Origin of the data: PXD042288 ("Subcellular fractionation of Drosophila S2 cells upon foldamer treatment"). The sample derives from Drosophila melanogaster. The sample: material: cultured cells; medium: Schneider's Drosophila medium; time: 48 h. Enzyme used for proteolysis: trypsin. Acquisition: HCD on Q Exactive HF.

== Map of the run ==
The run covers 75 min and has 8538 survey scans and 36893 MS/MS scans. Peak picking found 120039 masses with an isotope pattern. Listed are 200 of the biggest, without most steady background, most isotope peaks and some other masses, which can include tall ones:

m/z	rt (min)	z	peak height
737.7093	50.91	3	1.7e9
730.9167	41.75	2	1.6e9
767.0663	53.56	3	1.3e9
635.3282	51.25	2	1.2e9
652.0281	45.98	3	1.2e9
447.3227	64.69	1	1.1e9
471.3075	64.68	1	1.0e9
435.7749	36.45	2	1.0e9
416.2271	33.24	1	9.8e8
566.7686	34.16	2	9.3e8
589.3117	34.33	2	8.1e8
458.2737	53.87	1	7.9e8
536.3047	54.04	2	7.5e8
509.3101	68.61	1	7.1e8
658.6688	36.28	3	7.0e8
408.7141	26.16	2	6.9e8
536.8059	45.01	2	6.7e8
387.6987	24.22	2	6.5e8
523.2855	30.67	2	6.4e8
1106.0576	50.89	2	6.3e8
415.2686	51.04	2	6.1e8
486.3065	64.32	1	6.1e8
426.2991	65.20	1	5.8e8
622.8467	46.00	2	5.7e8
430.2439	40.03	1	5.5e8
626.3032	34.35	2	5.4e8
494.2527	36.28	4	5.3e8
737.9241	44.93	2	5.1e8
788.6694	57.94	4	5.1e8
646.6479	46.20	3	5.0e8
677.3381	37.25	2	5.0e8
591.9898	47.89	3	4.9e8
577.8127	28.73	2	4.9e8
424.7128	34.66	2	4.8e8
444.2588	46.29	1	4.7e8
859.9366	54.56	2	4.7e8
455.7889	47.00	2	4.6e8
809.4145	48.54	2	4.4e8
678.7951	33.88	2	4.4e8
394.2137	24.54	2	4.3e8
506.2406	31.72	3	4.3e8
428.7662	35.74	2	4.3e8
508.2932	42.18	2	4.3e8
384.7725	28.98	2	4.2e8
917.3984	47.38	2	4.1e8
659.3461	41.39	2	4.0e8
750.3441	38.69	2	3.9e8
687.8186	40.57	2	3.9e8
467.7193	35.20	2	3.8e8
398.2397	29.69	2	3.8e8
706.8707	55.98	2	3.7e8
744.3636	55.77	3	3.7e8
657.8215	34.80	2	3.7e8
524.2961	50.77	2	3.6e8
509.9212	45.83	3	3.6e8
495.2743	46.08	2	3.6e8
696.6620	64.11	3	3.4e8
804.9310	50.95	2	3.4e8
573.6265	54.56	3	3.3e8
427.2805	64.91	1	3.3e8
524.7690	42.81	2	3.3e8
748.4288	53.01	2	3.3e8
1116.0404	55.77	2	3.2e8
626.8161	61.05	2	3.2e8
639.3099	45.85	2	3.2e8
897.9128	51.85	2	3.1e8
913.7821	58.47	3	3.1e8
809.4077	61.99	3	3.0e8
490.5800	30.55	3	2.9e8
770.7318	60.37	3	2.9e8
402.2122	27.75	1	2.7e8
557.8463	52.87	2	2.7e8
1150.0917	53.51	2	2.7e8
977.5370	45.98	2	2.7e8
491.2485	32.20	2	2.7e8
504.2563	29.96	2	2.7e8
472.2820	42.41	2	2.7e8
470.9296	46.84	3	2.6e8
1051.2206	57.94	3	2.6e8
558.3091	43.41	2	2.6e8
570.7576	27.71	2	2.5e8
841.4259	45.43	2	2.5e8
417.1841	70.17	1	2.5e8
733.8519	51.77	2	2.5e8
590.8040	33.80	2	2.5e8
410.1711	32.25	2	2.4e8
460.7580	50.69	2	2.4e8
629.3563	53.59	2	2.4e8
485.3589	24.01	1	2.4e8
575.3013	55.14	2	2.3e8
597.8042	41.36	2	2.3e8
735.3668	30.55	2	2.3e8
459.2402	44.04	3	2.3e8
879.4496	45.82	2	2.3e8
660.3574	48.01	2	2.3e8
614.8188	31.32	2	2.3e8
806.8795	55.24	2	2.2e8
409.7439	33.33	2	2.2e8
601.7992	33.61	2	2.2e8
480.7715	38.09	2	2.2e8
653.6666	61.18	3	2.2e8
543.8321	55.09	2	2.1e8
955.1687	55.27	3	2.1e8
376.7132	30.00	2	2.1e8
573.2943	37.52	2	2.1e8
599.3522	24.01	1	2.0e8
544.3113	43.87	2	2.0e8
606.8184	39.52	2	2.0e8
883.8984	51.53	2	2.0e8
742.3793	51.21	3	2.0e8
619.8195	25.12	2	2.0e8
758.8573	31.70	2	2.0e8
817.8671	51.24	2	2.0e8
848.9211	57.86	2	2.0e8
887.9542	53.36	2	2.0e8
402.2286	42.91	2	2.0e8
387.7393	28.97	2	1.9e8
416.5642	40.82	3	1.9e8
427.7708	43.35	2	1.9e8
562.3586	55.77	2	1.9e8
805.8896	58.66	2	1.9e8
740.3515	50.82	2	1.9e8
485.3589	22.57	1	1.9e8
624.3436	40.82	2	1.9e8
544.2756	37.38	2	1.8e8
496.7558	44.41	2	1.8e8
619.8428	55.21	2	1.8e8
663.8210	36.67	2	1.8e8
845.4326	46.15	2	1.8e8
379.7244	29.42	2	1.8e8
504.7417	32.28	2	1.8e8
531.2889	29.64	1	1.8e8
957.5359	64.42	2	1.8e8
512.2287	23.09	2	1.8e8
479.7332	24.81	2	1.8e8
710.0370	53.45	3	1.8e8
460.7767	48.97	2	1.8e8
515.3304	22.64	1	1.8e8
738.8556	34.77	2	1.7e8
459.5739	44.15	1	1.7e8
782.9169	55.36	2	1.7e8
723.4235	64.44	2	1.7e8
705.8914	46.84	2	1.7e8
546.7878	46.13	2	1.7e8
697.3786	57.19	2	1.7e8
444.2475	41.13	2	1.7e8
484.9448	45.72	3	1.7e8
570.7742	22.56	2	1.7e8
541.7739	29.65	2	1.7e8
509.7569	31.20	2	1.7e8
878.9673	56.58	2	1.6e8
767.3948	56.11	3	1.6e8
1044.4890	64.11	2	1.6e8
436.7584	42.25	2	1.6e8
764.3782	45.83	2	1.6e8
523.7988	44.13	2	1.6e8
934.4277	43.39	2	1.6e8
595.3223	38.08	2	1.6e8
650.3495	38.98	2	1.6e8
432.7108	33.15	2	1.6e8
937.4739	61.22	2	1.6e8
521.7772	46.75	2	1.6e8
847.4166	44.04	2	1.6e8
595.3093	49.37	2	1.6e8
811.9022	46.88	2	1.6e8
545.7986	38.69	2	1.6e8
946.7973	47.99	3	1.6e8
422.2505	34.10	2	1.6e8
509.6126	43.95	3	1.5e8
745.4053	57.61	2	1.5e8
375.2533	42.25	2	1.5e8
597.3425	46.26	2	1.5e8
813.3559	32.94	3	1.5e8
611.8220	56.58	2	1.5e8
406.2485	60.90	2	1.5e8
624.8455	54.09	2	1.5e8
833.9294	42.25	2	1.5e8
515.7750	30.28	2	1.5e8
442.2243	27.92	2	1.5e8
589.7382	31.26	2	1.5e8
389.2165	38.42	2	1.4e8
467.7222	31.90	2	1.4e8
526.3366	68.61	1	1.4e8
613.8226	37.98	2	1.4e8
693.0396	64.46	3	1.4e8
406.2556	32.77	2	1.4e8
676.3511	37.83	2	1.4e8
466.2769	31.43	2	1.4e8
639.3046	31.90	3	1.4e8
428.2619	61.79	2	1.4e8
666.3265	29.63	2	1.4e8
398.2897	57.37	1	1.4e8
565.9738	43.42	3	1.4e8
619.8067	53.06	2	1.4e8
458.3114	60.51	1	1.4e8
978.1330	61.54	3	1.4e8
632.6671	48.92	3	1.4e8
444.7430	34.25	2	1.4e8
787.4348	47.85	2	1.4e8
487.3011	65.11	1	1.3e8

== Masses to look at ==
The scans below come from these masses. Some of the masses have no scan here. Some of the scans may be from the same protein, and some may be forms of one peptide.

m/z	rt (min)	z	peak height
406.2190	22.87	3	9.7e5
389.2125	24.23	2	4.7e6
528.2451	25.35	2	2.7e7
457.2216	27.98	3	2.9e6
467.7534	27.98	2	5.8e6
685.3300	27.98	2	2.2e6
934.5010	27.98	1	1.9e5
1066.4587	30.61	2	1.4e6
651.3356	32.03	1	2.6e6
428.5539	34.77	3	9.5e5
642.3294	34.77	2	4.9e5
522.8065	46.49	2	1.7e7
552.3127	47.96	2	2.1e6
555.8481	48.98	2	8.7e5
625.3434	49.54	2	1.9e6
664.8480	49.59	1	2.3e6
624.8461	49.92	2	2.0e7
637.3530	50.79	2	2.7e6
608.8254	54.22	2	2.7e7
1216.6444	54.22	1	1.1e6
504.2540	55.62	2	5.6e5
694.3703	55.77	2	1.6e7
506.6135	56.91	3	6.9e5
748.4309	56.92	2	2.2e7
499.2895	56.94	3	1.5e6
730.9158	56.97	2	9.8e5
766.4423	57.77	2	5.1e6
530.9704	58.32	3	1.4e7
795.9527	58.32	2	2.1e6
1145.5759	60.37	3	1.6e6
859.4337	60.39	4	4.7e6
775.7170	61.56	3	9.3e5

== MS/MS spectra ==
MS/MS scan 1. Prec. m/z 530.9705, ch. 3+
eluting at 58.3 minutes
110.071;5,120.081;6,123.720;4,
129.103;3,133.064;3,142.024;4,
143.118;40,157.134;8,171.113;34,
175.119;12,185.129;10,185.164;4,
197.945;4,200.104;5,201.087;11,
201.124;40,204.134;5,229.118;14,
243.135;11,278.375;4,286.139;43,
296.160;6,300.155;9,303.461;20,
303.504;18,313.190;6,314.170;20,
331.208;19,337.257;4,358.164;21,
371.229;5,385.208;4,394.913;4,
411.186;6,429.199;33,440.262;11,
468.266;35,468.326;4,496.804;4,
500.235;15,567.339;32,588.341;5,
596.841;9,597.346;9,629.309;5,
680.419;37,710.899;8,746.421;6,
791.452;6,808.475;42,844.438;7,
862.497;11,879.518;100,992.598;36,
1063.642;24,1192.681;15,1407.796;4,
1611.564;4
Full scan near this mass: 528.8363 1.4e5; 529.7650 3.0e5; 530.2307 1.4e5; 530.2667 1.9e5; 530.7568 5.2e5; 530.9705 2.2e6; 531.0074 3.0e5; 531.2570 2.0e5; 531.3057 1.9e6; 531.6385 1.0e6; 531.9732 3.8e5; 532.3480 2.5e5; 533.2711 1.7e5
Peptide: VADIEAIAQLVHGVR
Confidence in the match: 0.99
Source protein: cystathionine gamma-lyase (Cth, Q7JXZ2)
What each peak is: y1 (175.119), y3 (331.208), y4 (468.266), y5 (567.339), y6 (680.419), y7 (808.475), y8 (879.518), y8^2 (440.262), y9 (992.598), y9^2 (496.804), y10 (1063.642), y11 (1192.681), y11^2 (596.841), y13^2 (710.899), y14^2 (746.421), b2 (171.113), b3 (286.139), y7-NH3 (791.452), y8-NH3 (862.497), a2 (143.118), internal-AI-CO (157.134), internal-AI (185.129), internal-AQ (200.104), internal-EA (201.087), internal-DI-CO (201.124), internal-DI (229.118), internal-IE (243.135), internal-IEA-H2O (296.160), internal-ADI (300.155), internal-IEA (314.170), internal-DIE (358.164), internal-EAIA (385.208), internal-ADIE (429.199), immonium H (110.071), y11^2+i (597.346)

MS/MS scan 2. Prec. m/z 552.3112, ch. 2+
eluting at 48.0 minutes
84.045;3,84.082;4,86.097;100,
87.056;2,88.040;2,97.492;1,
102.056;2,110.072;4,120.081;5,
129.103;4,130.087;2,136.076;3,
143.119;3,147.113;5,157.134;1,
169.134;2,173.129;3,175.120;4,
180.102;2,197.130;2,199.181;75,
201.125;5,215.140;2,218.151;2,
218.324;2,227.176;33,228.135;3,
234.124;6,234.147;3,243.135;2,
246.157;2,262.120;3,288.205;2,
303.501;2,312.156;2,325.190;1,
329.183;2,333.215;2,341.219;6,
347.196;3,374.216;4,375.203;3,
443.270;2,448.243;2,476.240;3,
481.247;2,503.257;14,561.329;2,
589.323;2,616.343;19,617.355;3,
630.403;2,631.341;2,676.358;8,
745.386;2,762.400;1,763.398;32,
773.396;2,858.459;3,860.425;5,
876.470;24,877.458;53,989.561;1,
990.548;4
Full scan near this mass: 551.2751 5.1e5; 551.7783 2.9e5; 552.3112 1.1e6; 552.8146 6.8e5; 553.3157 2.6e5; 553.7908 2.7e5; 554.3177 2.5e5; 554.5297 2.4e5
Peptide: LINFIEQAR
Confidence in the match: 0.90
Source protein: Terminal uridylyltransferase Tailor (Tailor, Q9VI58)
What each peak is: y1 (175.120), y2 (246.157), y3 (374.216), y4 (503.257), y5 (616.343), y7 (877.458), y8 (990.548), b2 (227.176), b3 (341.219), y7-NH3 (860.425), a2 (199.181), internal-IE-CO (215.140), internal-IN (228.135), internal-NF-CO (234.124), internal-IE (243.135), internal-NF (262.120), internal-INF (375.203), immonium E-H2O (84.045), immonium L/I (86.097), immonium N (87.056), immonium E (102.056), immonium F (120.081)

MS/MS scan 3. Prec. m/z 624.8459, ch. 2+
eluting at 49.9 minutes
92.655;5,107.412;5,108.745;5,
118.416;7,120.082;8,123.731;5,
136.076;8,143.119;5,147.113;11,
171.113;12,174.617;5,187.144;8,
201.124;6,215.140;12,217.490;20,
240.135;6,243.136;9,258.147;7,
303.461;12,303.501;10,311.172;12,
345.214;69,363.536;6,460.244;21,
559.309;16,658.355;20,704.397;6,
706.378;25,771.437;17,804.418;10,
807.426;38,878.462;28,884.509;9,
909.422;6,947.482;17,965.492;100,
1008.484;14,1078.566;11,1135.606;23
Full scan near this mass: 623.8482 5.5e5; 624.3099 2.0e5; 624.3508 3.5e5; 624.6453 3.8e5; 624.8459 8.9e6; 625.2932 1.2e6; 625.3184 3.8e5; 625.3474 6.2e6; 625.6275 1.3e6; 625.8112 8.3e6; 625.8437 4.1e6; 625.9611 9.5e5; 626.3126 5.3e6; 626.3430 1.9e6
Peptide: LGISATFVDPTK
Confidence in the match: 0.99
Source protein: cystathionine gamma-lyase (Cth, Q7JXZ2)
What each peak is: y1 (147.113), y3 (345.214), y4 (460.244), y5 (559.309), y6 (706.378), y7 (807.426), y8 (878.462), y9 (965.492), y11 (1135.606), b2 (171.113), y9-H2O (947.482), b8-H2O (771.437), a2 (143.119), internal-IS (201.124), internal-GIS-H2O (240.135), internal-GIS (258.147), immonium F (120.082)

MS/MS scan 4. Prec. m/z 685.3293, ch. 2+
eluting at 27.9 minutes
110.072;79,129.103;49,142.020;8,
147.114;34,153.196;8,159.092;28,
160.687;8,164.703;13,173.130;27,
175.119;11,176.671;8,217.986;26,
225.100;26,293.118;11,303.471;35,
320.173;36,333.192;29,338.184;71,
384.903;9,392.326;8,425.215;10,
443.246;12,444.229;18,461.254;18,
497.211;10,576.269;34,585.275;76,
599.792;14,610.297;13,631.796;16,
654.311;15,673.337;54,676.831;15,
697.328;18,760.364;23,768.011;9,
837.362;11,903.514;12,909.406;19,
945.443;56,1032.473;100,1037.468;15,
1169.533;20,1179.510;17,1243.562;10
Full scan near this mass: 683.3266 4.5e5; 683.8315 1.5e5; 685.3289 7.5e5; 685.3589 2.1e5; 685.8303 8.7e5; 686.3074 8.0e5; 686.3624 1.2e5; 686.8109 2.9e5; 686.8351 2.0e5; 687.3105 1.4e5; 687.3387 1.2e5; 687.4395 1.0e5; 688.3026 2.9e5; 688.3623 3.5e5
Peptide: SIHSGQSPDQWK
Confidence in the match: 0.99
Source protein: cystathionine gamma-lyase (Cth, Q7JXZ2)
What each peak is: y1 (147.114), y2 (333.192), y3 (461.254), y5 (673.337), y6 (760.364), y8 (945.443), y9 (1032.473), y10 (1169.533), y10^2 (585.275), b3 (338.184), b4 (425.215), b6 (610.297), b7 (697.328), b9 (909.406), b10 (1037.468), y1-H2O (129.103), y3-NH3 (444.229), b3-H2O (320.173), a2 (173.130), internal-HS (225.100), immonium H (110.072), immonium W (159.092)

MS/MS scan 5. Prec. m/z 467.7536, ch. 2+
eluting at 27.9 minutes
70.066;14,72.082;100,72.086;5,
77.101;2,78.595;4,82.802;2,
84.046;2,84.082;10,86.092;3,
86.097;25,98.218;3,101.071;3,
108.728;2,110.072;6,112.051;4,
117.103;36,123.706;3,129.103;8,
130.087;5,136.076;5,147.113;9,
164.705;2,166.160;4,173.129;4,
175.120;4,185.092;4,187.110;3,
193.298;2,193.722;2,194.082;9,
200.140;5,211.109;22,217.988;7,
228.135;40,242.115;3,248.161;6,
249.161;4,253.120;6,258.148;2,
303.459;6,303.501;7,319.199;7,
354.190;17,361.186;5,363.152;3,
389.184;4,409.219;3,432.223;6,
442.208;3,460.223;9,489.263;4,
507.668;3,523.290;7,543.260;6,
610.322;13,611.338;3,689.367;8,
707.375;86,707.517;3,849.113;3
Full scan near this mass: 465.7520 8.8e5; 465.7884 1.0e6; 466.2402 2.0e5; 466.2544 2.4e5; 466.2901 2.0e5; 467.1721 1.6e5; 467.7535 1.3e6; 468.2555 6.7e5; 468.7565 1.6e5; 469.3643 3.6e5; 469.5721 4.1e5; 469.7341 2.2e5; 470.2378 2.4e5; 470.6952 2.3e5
Peptide: VQPSGFATK
Confidence in the match: 0.99
Source protein: cystathionine gamma-lyase (Cth, Q7JXZ2)
What each peak is: y1 (147.113), y2 (248.161), y3 (319.199), y5 (523.290), y6 (610.322), y7 (707.375), y7^2 (354.190), b2 (228.135), y1-H2O (129.103), y1-NH3 (130.087), y7-H2O (689.367), y8-H2O^2 (409.219), b2-NH3 (211.109), a2 (200.140), internal-PS (185.092), internal-PSG (242.115), internal-PSGF (389.184), internal-PSGFA (460.223), immonium P (70.066), immonium V (72.082), immonium Q-NH3 (84.046), immonium K-NH3 (84.082), immonium Q (101.071)

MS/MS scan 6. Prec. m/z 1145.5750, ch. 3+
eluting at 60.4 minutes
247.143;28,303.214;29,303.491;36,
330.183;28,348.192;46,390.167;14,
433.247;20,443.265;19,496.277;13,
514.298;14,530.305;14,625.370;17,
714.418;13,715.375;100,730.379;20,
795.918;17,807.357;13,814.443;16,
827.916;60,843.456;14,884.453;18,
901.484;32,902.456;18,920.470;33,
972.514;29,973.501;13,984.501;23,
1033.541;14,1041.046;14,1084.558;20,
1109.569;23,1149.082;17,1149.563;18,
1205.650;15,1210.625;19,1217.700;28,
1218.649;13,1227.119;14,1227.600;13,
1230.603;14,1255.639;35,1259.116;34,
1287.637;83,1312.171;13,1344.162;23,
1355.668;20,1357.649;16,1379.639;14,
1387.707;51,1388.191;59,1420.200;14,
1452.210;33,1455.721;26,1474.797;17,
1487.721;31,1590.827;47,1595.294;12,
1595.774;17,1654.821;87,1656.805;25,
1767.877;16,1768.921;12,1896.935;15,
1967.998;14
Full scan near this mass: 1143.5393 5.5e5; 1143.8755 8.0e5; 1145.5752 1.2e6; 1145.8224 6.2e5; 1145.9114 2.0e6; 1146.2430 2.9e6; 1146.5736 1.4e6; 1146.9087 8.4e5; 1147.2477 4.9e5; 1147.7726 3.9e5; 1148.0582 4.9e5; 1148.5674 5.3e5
Peptide: VFTLAESLGGYESLAELPSIM(ox)THASVPAEDRK
Confidence in the match: 0.99
Source protein: cystathionine gamma-lyase (Cth, Q7JXZ2)
What each peak is: y2 (303.214), y6 (715.375), y7 (814.443), y8 (901.484), y9 (972.514), y10 (1109.569), y11 (1210.625), y12 (1357.649), y15 (1654.821), y15^2 (827.916), y16 (1767.877), y16^2 (884.453), y17 (1896.935), y18 (1967.998), y18^2 (984.501), y19^2 (1041.046), y20^2 (1084.558), y21^2 (1149.082), y22^2 (1230.603), y23^2 (1259.116), y24^2 (1287.637), y25^2 (1344.162), y26^2 (1387.707), y27^2 (1452.210), y28^2 (1487.721), b2 (247.143), b3 (348.192), y15-CH4SO (1590.827), y15-CH4SO^2 (795.918), y23-CH4SO^2 (1227.119), y24-CH4SO^2 (1255.639), y25-CH4SO^2 (1312.171), y28-CH4SO^2 (1455.721), b3-H2O (330.183), b4-H2O (443.265), b5-H2O (514.298), b7-H2O (730.379), b8-H2O (843.456), internal-FTLA (433.247)

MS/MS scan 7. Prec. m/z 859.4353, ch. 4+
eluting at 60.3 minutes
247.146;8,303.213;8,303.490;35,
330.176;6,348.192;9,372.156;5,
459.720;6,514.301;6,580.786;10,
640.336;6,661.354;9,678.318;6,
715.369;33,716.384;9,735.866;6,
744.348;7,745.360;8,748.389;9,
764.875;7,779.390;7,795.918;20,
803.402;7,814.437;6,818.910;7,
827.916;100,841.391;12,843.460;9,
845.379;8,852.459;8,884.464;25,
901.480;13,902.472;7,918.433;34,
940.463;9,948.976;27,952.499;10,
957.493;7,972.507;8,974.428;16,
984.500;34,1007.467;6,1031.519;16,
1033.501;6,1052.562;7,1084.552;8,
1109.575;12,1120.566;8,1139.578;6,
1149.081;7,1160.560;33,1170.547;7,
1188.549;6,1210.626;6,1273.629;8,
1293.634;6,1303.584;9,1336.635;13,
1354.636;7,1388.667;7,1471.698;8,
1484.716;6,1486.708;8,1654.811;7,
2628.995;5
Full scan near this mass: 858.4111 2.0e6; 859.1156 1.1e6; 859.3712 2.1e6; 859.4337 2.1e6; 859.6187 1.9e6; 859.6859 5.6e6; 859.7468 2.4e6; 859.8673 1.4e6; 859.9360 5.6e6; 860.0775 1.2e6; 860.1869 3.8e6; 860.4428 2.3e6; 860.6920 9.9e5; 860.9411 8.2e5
Same neutral mass as scan 6, at another charge and at about the same time. The peaks in common include that scan's y10, y11, y15, y15^2, y16^2, y18^2, y20^2 and y21^2.
Peptide: VFTLAESLGGYESLAELPSIM(ox)THASVPAEDRK
Confidence in the match: 0.99
Source protein: cystathionine gamma-lyase (Cth, Q7JXZ2)
What each peak is: y2 (303.213), y6 (715.369), y7 (814.437), y8 (901.480), y9 (972.507), y10 (1109.575), y11 (1210.626), y13^2 (735.866), y14^2 (779.390), y15 (1654.811), y15^2 (827.916), y16^2 (884.464), y17^2 (948.976), y18^2 (984.500), y20^2 (1084.552), y21^2 (1149.081), b2 (247.146), b3 (348.192), b6 (661.354), b7 (748.389), b13 (1354.636), y15-CH4SO^2 (795.918), y15-H2O^2 (818.910), y16-CH4SO^2 (852.459), y17-NH3^2 (940.463), y18-CH4SO^2 (952.499), y20-CH4SO^2 (1052.562), b3-H2O (330.176), b5-H2O (514.301), b8-H2O (843.460), b10-H2O (957.493), b11-H2O (1120.566), b13-H2O (1336.635)

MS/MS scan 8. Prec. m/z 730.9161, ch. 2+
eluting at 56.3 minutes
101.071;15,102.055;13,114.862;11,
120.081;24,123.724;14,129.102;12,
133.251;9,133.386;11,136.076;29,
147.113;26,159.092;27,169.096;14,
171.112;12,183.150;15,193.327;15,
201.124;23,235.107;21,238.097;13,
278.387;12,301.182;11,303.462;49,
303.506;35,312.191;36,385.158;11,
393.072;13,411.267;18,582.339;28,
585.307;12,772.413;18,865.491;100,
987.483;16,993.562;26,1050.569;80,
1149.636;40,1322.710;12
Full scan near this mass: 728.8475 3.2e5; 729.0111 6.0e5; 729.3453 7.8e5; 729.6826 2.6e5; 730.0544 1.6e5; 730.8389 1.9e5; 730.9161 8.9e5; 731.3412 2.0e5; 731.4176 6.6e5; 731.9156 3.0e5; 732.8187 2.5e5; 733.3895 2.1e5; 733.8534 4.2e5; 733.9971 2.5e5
Peptide: not identified

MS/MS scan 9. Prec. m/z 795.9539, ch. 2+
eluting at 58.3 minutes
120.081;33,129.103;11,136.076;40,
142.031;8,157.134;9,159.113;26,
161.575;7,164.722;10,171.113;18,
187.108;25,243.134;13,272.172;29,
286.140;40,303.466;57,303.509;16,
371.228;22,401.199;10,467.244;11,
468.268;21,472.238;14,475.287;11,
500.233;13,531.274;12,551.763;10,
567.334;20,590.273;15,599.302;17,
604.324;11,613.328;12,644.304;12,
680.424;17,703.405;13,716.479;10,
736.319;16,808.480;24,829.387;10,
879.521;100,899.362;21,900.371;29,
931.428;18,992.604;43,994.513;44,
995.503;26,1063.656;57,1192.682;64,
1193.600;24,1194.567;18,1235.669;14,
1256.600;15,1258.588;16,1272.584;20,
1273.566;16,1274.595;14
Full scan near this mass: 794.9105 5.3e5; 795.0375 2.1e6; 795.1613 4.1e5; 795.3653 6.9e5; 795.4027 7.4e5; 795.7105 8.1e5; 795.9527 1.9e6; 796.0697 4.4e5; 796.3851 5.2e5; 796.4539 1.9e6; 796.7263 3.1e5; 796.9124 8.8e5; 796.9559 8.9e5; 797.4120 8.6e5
The same neutral mass as scan 1, in a different charge state and at about the same time. The peaks in common include that scan's y4, y5, y6, y7, y8, y9, y10 and y11.
Peptide: VADIEAIAQLVHGVR
Confidence in the match: 0.99
Source protein: cystathionine gamma-lyase (Cth, Q7JXZ2)
What each peak is: y4 (468.268), y5 (567.334), y6 (680.424), y7 (808.480), y8 (879.521), y9 (992.604), y10 (1063.656), y11 (1192.682), b2 (171.113), b3 (286.140), b6 (599.302)

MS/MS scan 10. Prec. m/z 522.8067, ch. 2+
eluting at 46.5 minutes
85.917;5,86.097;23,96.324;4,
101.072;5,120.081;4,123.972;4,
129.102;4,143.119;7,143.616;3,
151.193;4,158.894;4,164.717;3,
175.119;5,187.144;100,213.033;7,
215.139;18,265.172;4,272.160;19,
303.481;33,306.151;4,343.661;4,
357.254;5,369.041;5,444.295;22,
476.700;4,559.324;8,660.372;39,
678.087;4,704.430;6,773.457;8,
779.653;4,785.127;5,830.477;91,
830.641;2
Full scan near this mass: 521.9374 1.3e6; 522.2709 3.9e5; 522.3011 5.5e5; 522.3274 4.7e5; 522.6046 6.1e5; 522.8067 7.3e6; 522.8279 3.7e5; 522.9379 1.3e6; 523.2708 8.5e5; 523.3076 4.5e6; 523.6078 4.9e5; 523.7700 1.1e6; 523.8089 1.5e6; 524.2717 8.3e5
Peptide: TLGITDGLVR
Confidence in the match: 0.99
Source protein: cystathionine gamma-lyase (Cth, Q7JXZ2)
What each peak is: y1 (175.119), y4 (444.295), y5 (559.324), y6 (660.372), y7 (773.457), y8 (830.477), b2 (215.139), b3 (272.160), a2 (187.144), immonium L/I (86.097)

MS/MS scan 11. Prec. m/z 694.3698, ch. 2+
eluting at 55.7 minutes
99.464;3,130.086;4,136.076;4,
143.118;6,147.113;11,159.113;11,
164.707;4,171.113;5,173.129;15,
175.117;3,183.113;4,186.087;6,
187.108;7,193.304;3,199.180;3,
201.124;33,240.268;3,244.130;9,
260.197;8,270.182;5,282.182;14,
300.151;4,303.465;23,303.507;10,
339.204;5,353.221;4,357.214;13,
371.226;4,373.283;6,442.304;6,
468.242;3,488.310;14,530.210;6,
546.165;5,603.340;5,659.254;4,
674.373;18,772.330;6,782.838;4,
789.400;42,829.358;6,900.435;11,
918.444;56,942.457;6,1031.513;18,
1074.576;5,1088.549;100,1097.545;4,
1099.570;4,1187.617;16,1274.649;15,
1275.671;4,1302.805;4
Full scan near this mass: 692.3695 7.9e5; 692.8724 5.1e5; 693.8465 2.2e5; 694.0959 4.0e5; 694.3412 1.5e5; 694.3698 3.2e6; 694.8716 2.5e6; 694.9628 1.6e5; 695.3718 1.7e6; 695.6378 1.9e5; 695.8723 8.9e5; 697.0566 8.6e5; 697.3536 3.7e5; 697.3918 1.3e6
Peptide: LSVGLEDADDLIK
Confidence in the match: 0.99
Source protein: cystathionine gamma-lyase (Cth, Q7JXZ2)
What each peak is: y1 (147.113), y2 (260.197), y3 (373.283), y4 (488.310), y5 (603.340), y6 (674.373), y7 (789.400), y8 (918.444), y10 (1088.549), y11 (1187.617), y12 (1274.649), b2 (201.124), b4 (357.214), b9 (900.435), y1-NH3 (130.086), b2-H2O (183.113), b3-H2O (282.182), b4-H2O (339.204), a2 (173.129), internal-GL-CO (143.118), internal-SV-CO (159.113), internal-GL (171.113), internal-SV (187.108), internal-SVG (244.130), internal-VGL (270.182)

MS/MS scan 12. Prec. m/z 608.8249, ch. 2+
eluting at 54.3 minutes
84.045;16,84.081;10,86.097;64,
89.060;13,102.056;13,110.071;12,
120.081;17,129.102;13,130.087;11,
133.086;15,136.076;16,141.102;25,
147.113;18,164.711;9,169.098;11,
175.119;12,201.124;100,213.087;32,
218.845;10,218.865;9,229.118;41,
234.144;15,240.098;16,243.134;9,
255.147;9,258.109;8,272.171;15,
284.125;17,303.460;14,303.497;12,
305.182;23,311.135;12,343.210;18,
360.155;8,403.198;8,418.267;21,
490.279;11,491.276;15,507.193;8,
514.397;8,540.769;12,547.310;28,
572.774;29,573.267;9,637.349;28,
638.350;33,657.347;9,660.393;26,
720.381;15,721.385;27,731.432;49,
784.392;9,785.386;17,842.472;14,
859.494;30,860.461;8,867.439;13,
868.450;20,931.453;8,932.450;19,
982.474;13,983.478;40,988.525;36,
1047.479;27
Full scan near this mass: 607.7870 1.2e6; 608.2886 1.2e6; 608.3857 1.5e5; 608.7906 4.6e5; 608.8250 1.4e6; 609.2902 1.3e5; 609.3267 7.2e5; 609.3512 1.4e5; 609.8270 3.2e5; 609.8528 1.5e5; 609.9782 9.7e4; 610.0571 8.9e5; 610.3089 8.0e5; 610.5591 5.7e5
Peptide: DLEQALEIASK
Confidence in the match: 0.99
Source protein: cystathionine gamma-lyase (Cth, Q7JXZ2)
What each peak is: y1 (147.113), y2 (234.144), y3 (305.182), y4 (418.267), y5 (547.310), y6 (660.393), y7 (731.432), y8 (859.494), y9 (988.525), b2 (229.118), y1-H2O (129.102), y1-NH3 (130.087), y8-NH3 (842.472), a2 (201.124), immonium E-H2O (84.045), immonium K-NH3 (84.081), immonium L/I (86.097), immonium E (102.056)
Further peaks fit a co-eluting peptide: APDFM(ox)FFAPR, charge 2, m/z 607.79; its peaks: b2 (169.098), y1 (175.119), y2 (272.171), b3 (284.125), y3 (343.210), y4 (490.279), y5 (637.349), y7 (931.453)

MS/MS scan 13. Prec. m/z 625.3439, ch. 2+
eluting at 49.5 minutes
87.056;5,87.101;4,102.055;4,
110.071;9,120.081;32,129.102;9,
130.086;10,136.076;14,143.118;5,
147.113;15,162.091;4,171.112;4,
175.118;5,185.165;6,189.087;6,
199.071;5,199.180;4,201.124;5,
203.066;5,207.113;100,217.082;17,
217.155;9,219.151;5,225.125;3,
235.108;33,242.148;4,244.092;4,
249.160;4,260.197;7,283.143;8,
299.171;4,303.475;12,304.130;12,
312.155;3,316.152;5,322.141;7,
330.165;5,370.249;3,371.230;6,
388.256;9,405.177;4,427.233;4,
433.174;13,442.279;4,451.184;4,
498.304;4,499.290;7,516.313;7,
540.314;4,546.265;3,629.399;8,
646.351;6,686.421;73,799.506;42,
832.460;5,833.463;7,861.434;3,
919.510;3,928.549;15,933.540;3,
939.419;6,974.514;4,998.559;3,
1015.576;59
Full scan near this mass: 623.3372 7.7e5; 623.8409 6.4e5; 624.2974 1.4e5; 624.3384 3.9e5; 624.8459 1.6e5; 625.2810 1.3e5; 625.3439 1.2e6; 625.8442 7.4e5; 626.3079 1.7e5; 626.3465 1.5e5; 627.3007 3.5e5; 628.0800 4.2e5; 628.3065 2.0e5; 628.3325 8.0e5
Peptide: SFSELGLQQLK
Confidence in the match: 0.99
Source protein: Terminal uridylyltransferase Tailor (Tailor, Q9VI58)
What each peak is: y1 (147.113), y2 (260.197), y3 (388.256), y4 (516.313), y5 (629.399), y6 (686.421), y7 (799.506), y8 (928.549), y9 (1015.576), b2 (235.108), b3 (322.141), b4 (451.184), y1-H2O (129.102), y1-NH3 (130.086), y3-NH3 (371.230), y4-H2O (498.304), y4-NH3 (499.290), y9-NH3 (998.559), b3-H2O (304.130), b4-H2O (433.174), a2 (207.113), internal-LG-CO (143.118), internal-LG (171.112), internal-SE-CO (189.087), internal-SE-H2O (199.071), internal-SE (217.082), internal-LQ (242.148), internal-GLQ (299.171), internal-SEL-H2O (312.155), internal-SEL (330.165), internal-GLQQ (427.233), immonium E (102.055), immonium F (120.081)

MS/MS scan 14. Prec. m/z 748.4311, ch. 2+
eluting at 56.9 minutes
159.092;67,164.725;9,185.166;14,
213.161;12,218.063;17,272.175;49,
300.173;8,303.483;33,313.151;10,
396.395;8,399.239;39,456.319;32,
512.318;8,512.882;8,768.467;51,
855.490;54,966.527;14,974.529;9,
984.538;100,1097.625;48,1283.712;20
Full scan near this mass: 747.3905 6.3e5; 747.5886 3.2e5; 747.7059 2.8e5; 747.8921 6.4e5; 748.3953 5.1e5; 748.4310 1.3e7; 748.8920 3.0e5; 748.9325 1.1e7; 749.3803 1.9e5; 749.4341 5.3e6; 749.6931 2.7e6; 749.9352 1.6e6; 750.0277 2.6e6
Peptide: LVWIESPTNPLVK
Confidence in the match: 0.99
Source protein: cystathionine gamma-lyase (Cth, Q7JXZ2)
What each peak is: y4 (456.319), y7 (768.467), y8 (855.490), y9 (984.538), y10 (1097.625), y11 (1283.712), b2 (213.161), b3 (399.239), b4 (512.318), y9-H2O (966.527), a2 (185.166), internal-WI-CO (272.175), internal-WI (300.173), internal-PTN (313.151), immonium W (159.092)

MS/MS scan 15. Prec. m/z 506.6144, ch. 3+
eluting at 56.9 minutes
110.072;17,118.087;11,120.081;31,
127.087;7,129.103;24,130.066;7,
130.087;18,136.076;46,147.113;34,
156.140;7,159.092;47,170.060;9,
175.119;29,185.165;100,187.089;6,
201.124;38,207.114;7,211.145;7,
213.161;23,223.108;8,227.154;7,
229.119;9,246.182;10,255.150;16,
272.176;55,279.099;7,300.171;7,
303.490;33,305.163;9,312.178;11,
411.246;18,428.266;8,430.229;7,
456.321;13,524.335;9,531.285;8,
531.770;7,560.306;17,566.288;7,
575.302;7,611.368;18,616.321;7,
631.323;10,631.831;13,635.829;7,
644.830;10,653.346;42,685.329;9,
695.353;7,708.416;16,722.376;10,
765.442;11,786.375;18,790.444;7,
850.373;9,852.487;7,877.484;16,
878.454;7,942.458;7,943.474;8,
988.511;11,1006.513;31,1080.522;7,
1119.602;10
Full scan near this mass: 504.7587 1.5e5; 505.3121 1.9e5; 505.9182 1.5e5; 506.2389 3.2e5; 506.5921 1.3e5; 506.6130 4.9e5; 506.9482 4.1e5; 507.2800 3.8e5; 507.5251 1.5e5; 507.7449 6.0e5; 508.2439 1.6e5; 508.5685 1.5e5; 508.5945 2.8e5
Peptide: no reliable match

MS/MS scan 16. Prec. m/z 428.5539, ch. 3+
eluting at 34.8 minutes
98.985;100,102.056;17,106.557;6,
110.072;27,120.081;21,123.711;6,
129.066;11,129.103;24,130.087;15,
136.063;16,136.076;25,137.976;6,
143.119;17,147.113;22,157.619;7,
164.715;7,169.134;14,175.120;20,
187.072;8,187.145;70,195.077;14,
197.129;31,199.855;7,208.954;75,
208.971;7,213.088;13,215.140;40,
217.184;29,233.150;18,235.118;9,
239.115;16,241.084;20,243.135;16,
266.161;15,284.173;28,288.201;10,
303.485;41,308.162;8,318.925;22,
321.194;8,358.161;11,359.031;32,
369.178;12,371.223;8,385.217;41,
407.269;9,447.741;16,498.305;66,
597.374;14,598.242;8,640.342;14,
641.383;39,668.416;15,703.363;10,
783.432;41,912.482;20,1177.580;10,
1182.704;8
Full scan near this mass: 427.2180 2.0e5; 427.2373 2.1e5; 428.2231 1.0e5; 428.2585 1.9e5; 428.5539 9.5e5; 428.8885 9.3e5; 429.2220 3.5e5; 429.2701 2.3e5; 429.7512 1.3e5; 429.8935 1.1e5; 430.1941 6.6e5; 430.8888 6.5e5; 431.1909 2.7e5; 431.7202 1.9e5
Peptide: EEIEDAVITHK
Confidence in the match: 0.99
Source protein: Fatty acid desaturase (Desat1, Q9U972)
What each peak is: y1 (147.113), y2 (284.173), y3 (385.217), y4 (498.305), y5 (597.374), y6 (668.416), y7 (783.432), y8 (912.482), y1-H2O (129.103), y1-NH3 (130.087), y2-H2O (266.161), y8-H2O^2 (447.741), b2-H2O (241.084), b5-H2O (598.242), a1 (102.056), internal-IED (358.161), immonium H (110.072)

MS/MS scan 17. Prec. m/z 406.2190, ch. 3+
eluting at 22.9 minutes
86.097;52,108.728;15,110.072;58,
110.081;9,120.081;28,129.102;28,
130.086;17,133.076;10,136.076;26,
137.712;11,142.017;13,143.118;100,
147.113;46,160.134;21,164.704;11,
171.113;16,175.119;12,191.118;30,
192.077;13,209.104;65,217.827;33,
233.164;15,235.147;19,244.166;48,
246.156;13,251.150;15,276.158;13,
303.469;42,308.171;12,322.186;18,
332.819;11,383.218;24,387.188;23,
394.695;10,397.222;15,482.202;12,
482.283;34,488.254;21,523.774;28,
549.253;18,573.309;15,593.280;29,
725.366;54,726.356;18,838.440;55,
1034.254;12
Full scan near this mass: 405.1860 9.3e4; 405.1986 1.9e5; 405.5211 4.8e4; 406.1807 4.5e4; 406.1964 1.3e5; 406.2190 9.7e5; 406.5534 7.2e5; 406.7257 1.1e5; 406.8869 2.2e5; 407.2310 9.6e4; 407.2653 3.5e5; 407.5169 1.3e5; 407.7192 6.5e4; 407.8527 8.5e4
Peptide: AVAHLSEQHPK
Confidence in the match: 0.99
Source protein: Terminal uridylyltransferase Tailor (Tailor, Q9VI58)
What each peak is: y1 (147.113), y2 (244.166), y3^2 (191.118), y6 (725.366), y7 (838.440), y8^2 (488.254), y9^2 (523.774), y10^2 (573.309), b2 (171.113), y1-H2O (129.102), y1-NH3 (130.086), a2 (143.118), internal-AH (209.104), internal-HL (251.150), internal-VAH (308.171), internal-AHL (322.186), internal-SEQH (482.202), immonium L/I (86.097), immonium H (110.072)

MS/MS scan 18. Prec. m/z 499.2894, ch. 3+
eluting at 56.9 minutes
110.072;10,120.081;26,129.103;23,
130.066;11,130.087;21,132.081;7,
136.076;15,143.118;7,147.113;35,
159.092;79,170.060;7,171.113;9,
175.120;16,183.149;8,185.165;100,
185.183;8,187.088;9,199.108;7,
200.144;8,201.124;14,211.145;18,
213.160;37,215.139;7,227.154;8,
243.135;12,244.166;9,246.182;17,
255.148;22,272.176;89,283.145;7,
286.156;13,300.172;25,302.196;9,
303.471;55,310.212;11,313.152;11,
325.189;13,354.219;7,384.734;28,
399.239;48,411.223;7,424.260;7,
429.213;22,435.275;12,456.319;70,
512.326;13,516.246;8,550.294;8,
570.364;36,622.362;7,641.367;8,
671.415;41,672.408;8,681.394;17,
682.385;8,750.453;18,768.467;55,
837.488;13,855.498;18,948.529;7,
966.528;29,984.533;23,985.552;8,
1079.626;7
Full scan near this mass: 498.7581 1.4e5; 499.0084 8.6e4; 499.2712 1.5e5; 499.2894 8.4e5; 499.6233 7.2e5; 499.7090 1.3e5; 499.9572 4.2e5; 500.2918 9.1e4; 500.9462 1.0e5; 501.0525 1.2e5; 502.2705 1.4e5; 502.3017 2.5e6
The same neutral mass as scan 14, in a different charge state and at about the same time. Shared peaks include scan 14's b2, b3, b4, y4, y7, y8 and y9.
Peptide: LVWIESPTNPLVK
Confidence in the match: 0.99
Source protein: cystathionine gamma-lyase (Cth, Q7JXZ2)
What each peak is: y1 (147.113), y2 (246.182), y4 (456.319), y5 (570.364), y6 (671.415), y7 (768.467), y7^2 (384.734), y8 (855.498), y9 (984.533), b2 (213.160), b3 (399.239), b4 (512.326), b5 (641.367), y1-H2O (129.103), y1-NH3 (130.087), y7-H2O (750.453), y8-H2O (837.488), y9-H2O (966.528), y10-H2O (1079.626), a2 (185.165), internal-PT-CO (171.113), internal-PL-CO (183.149), internal-PT (199.108), internal-PL (211.145), internal-IE-CO (215.139), internal-IE (243.135), internal-WI-CO (272.176), internal-VW (286.156), internal-WI (300.172), internal-PLV (310.212), internal-PTN (313.152), internal-NPL (325.189), internal-NPLV (424.260), internal-WIE (429.213), internal-WIES (516.246), internal-PTNPLV (622.362), immonium W (159.092)

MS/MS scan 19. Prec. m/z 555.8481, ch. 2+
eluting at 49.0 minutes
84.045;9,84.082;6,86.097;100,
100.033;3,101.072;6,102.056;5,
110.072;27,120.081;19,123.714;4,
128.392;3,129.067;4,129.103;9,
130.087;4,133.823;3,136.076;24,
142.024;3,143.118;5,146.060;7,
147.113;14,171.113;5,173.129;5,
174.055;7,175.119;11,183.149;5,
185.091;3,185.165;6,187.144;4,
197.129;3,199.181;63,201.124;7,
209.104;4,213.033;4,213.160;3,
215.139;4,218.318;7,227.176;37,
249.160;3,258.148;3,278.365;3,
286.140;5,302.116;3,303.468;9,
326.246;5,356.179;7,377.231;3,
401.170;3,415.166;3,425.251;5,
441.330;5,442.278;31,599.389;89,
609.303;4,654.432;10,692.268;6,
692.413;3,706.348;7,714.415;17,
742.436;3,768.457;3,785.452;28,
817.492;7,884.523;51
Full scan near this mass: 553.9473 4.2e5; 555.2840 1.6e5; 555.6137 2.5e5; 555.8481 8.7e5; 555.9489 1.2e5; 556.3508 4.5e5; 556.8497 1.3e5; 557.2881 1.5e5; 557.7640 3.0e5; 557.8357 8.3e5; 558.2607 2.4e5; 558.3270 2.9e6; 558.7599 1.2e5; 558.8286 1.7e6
Peptide: LIVADPTIIR
Confidence in the match: 0.99
Source protein: DEAD-box helicase Dbp80 (Dbp80, O61305)
What each peak is: y1 (175.119), y5 (599.389), y6 (714.415), y7 (785.452), y8 (884.523), b2 (227.176), b3 (326.246), a2 (199.181), internal-VA-CO (143.118), internal-VA (171.113), internal-IV-CO (185.165), internal-TI-CO (187.144), internal-TI-H2O (197.129), internal-IV (213.160), internal-TI (215.139), internal-VAD (286.140), immonium L/I (86.097)

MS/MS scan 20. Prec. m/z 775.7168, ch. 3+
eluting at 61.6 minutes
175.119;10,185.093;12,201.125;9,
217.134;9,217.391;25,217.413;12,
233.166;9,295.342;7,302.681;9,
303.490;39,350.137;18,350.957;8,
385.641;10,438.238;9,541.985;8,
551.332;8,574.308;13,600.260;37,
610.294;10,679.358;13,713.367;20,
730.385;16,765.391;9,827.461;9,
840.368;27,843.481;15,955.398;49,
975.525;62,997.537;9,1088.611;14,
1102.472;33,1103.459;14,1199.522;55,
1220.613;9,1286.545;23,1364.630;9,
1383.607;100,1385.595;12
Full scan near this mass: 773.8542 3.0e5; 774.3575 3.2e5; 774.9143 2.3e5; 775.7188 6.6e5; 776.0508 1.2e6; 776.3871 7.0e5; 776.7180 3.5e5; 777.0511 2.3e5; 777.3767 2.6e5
Peptide: FLQNAVGIVPSPFDC[+58.0055]YQVNR
Confidence in the match: 0.90
Source protein: cystathionine gamma-lyase (Cth, Q7JXZ2)
What each peak is: y1 (175.119), y5 (679.358), y6 (840.368), y7 (955.398), y8 (1102.472), y9 (1199.522), y9^2 (600.260), y10 (1286.545), y11 (1383.607), b5 (574.308), b7 (730.385), b8 (843.481), b7-NH3 (713.367), a2 (233.166), internal-PS (185.093)

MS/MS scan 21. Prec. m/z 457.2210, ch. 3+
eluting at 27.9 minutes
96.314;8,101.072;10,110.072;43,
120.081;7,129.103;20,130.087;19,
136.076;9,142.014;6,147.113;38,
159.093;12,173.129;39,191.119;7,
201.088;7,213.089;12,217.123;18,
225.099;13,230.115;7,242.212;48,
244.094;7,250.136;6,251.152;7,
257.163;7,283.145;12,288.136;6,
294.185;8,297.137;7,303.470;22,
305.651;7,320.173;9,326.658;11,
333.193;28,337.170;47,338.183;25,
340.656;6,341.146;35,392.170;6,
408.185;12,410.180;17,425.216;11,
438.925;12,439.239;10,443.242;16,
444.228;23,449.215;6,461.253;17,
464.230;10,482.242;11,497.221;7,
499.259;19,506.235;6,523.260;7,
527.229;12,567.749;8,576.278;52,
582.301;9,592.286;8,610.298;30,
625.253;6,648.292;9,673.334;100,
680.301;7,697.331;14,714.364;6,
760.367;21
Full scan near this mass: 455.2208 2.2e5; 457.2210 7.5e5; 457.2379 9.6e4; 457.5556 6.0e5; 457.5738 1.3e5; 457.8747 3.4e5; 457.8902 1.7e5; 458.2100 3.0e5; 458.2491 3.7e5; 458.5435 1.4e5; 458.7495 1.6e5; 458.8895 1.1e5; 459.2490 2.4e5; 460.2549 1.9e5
The same neutral mass as scan 4, in a different charge state and at about the same time. Shared peaks include scan 4's b4, b6, b7, y1, y2, y3, y5 and y6.
Peptide: SIHSGQSPDQWK
Confidence in the match: 0.99
Source protein: cystathionine gamma-lyase (Cth, Q7JXZ2)
What each peak is: y1 (147.113), y2 (333.193), y3 (461.253), y4 (576.278), y5 (673.334), y5^2 (337.170), y6 (760.367), b3 (338.183), b4 (425.216), b5 (482.242), b6 (610.298), b6^2 (305.651), b7 (697.331), y1-H2O (129.103), y1-NH3 (130.087), y3-H2O (443.242), y3-NH3 (444.228), b3-H2O (320.173), b5-H2O (464.230), b6-H2O (592.286), b6-NH3^2 (297.137), b7-NH3 (680.301), b7-NH3^2 (340.656), a2 (173.129), a6 (582.301), internal-PD (213.089), internal-HS (225.099), internal-DQ (244.094), internal-IH (251.152), internal-PDQ (341.146), internal-HSGQ (410.180), internal-PDQW (527.229), immonium Q (101.072), immonium H (110.072), immonium W (159.093)

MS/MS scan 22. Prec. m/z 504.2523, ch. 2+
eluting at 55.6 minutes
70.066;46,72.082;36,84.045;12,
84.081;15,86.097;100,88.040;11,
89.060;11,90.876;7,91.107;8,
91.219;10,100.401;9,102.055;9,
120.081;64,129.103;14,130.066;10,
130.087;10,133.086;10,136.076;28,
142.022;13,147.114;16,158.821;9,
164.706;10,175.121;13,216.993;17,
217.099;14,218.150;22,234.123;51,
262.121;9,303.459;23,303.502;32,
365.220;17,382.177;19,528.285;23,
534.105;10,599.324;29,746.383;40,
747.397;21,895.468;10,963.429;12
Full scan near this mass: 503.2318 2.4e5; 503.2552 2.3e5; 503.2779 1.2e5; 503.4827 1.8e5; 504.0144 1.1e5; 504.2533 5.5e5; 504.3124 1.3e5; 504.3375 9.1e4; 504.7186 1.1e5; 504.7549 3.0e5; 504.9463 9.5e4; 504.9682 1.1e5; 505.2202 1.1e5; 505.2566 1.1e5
Peptide: NFFAYFAK
Confidence in the match: 0.99
Source protein: Terminal uridylyltransferase Tailor (Tailor, Q9VI58)
What each peak is: y1 (147.114), y2 (218.150), y3 (365.220), y4 (528.285), y5 (599.324), y6 (746.383), b2 (262.121), y1-H2O (129.103), y1-NH3 (130.087), a2 (234.123), internal-FAY (382.177), immonium K-NH3 (84.081), immonium F (120.081), immonium Y (136.076)

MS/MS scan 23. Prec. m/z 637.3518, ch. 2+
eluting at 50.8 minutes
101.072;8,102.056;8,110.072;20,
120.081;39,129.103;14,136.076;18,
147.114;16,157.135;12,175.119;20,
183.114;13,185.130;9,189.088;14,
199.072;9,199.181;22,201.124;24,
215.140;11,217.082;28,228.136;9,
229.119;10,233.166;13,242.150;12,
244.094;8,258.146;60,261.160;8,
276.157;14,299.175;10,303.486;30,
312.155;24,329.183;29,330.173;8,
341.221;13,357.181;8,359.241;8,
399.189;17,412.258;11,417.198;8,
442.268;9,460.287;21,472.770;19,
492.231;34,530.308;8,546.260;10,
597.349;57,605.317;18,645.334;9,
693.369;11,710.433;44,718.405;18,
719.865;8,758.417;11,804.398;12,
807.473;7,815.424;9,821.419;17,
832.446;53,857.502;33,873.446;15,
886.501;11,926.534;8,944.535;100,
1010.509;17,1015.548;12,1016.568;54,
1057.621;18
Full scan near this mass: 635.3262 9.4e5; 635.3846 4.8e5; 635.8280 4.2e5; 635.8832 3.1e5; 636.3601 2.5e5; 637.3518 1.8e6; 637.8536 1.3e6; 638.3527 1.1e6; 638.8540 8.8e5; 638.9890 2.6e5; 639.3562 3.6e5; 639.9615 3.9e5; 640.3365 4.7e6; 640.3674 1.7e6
Peptide: SGIAINLITDEK
Confidence in the match: 0.99
Source protein: DEAD-box helicase Dbp80 (Dbp80, O61305)
What each peak is: y1 (147.114), y2 (276.157), y4 (492.231), y5 (605.317), y6 (718.405), y7 (832.446), y9 (1016.568), b3 (258.146), b4 (329.183), b5 (442.268), y1-H2O (129.103), y7-NH3 (815.424), internal-GIA (242.150), internal-AIN (299.175), internal-INL (341.221), internal-IAIN (412.258), immonium E (102.056)

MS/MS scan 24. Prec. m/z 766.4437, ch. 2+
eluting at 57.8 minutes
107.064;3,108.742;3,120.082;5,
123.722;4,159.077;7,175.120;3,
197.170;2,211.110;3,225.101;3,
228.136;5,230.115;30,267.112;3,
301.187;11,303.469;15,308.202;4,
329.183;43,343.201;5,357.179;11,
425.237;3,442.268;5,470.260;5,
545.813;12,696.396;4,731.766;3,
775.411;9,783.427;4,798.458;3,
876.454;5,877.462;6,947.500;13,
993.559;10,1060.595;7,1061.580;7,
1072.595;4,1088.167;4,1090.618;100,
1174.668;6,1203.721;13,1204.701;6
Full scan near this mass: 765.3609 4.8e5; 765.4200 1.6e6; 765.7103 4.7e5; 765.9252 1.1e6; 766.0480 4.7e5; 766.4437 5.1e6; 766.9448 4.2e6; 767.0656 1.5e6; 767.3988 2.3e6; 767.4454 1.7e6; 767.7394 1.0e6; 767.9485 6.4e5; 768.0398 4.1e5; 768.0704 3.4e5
Peptide: SAAVIPPISLSTTFK
Confidence in the match: 0.99
Source protein: cystathionine gamma-lyase (Cth, Q7JXZ2)
What each peak is: y6 (696.396), y7 (783.427), y9 (993.559), y10 (1090.618), y10^2 (545.813), b2 (159.077), b3 (230.115), b4 (329.183), b5 (442.268), a4 (301.187), immonium F (120.082)
Further peaks fit a co-eluting peptide: LNELLATPIFNER, charge 2, m/z 765.42; its peaks: y1 (175.120), b2 (228.136), b3 (357.179), b4 (470.260), y6 (775.411), y8 (947.500)

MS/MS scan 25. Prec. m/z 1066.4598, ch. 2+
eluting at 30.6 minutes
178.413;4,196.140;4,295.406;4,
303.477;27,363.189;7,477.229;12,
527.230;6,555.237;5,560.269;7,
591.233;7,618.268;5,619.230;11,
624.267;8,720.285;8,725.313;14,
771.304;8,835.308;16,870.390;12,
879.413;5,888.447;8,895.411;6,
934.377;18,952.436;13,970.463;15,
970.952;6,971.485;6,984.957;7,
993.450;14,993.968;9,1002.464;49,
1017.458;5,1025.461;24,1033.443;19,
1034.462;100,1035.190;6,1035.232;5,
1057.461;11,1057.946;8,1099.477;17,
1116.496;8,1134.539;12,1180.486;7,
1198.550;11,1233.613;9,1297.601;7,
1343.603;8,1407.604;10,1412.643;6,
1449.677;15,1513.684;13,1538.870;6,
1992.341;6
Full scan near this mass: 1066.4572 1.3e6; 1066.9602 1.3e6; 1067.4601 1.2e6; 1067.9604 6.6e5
Peptide: YM(ox)NGHTDVVM(diox)GGITMNSEK
Confidence in the match: 0.25
Alternative assignments: YM(ox)NGHTDVVMGGITM(diox)NSEK - 0.10
The fragments leave the site open.
Source protein: cystathionine gamma-lyase (Cth, Q7JXZ2), if the peptide is right
What each peak is, assuming the first: y3 (363.189), y4 (477.229), y8 (879.413), y10 (1099.477), y11 (1198.550), y12 (1297.601), y13 (1412.643), y14 (1513.684), b5 (619.230), b6 (720.285), b7 (835.308), b8 (934.377), b9 (1033.443), b7-CH4SO (771.304), a5 (591.233), prec-CH4SO^2 (1034.462), prec-H2O^2 (1057.461), prec-NH3^2 (1057.946)

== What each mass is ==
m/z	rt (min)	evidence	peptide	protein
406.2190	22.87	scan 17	AVAHLSEQHPK	Tailor
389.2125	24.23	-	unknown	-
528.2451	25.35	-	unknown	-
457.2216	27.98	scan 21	SIHSGQSPDQWK	Cth
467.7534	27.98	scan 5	VQPSGFATK	Cth
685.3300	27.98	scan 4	SIHSGQSPDQWK	Cth
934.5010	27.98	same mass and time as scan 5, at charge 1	VQPSGFATK	Cth
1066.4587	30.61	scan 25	YM(ox)NGHTDVVM(diox)GGITMNSEK (only a guess)	Cth, if the peptide is right
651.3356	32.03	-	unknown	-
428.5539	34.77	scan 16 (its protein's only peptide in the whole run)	EEIEDAVITHK	Desat1 (rests on one peptide)
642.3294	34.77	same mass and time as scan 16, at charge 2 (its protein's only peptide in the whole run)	EEIEDAVITHK	Desat1 (rests on one peptide)
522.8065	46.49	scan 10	TLGITDGLVR	Cth
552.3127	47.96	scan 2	LINFIEQAR	Tailor
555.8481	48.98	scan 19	LIVADPTIIR	Dbp80
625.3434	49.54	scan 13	SFSELGLQQLK	Tailor
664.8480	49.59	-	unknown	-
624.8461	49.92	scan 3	LGISATFVDPTK	Cth
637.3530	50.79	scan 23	SGIAINLITDEK	Dbp80
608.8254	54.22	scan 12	DLEQALEIASK	Cth
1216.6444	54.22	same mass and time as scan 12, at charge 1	DLEQALEIASK	Cth
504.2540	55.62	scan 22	NFFAYFAK	Tailor
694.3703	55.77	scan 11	LSVGLEDADDLIK	Cth
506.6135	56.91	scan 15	unknown	-
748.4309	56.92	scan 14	LVWIESPTNPLVK	Cth
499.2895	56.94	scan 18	LVWIESPTNPLVK	Cth
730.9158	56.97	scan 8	unknown	-
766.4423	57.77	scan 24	SAAVIPPISLSTTFK	Cth
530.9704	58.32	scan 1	VADIEAIAQLVHGVR	Cth
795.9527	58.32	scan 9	VADIEAIAQLVHGVR	Cth
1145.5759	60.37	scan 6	VFTLAESLGGYESLAELPSIM(ox)THASVPAEDRK	Cth
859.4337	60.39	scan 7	VFTLAESLGGYESLAELPSIM(ox)THASVPAEDRK	Cth
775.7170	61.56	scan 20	FLQNAVGIVPSPFDC[+58.0055]YQVNR	Cth

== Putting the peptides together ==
- Scans 1, 3, 4, 5, 6, 7, 9, 10, 11, 12, 14, 18, 20, 21 and 24: 11 peptides of cystathionine gamma-lyase (Cth, Q7JXZ2). These scans cover residues 5-40, 120-131, 145-172, 231-250 and 327-392 of its 393 residues. Scan 25 may belong here too.
- Scans 2, 13, 17 and 22: 4 peptides of Terminal uridylyltransferase Tailor (Tailor, Q9VI58). These scans cover residues 163-173, 319-327, 435-445 and 457-464 of its 560 residues.
- Scans 19 and 23: 2 peptides of DEAD-box helicase Dbp80 (Dbp80, O61305). These scans cover residues 268-277 and 417-428 of its 460 residues.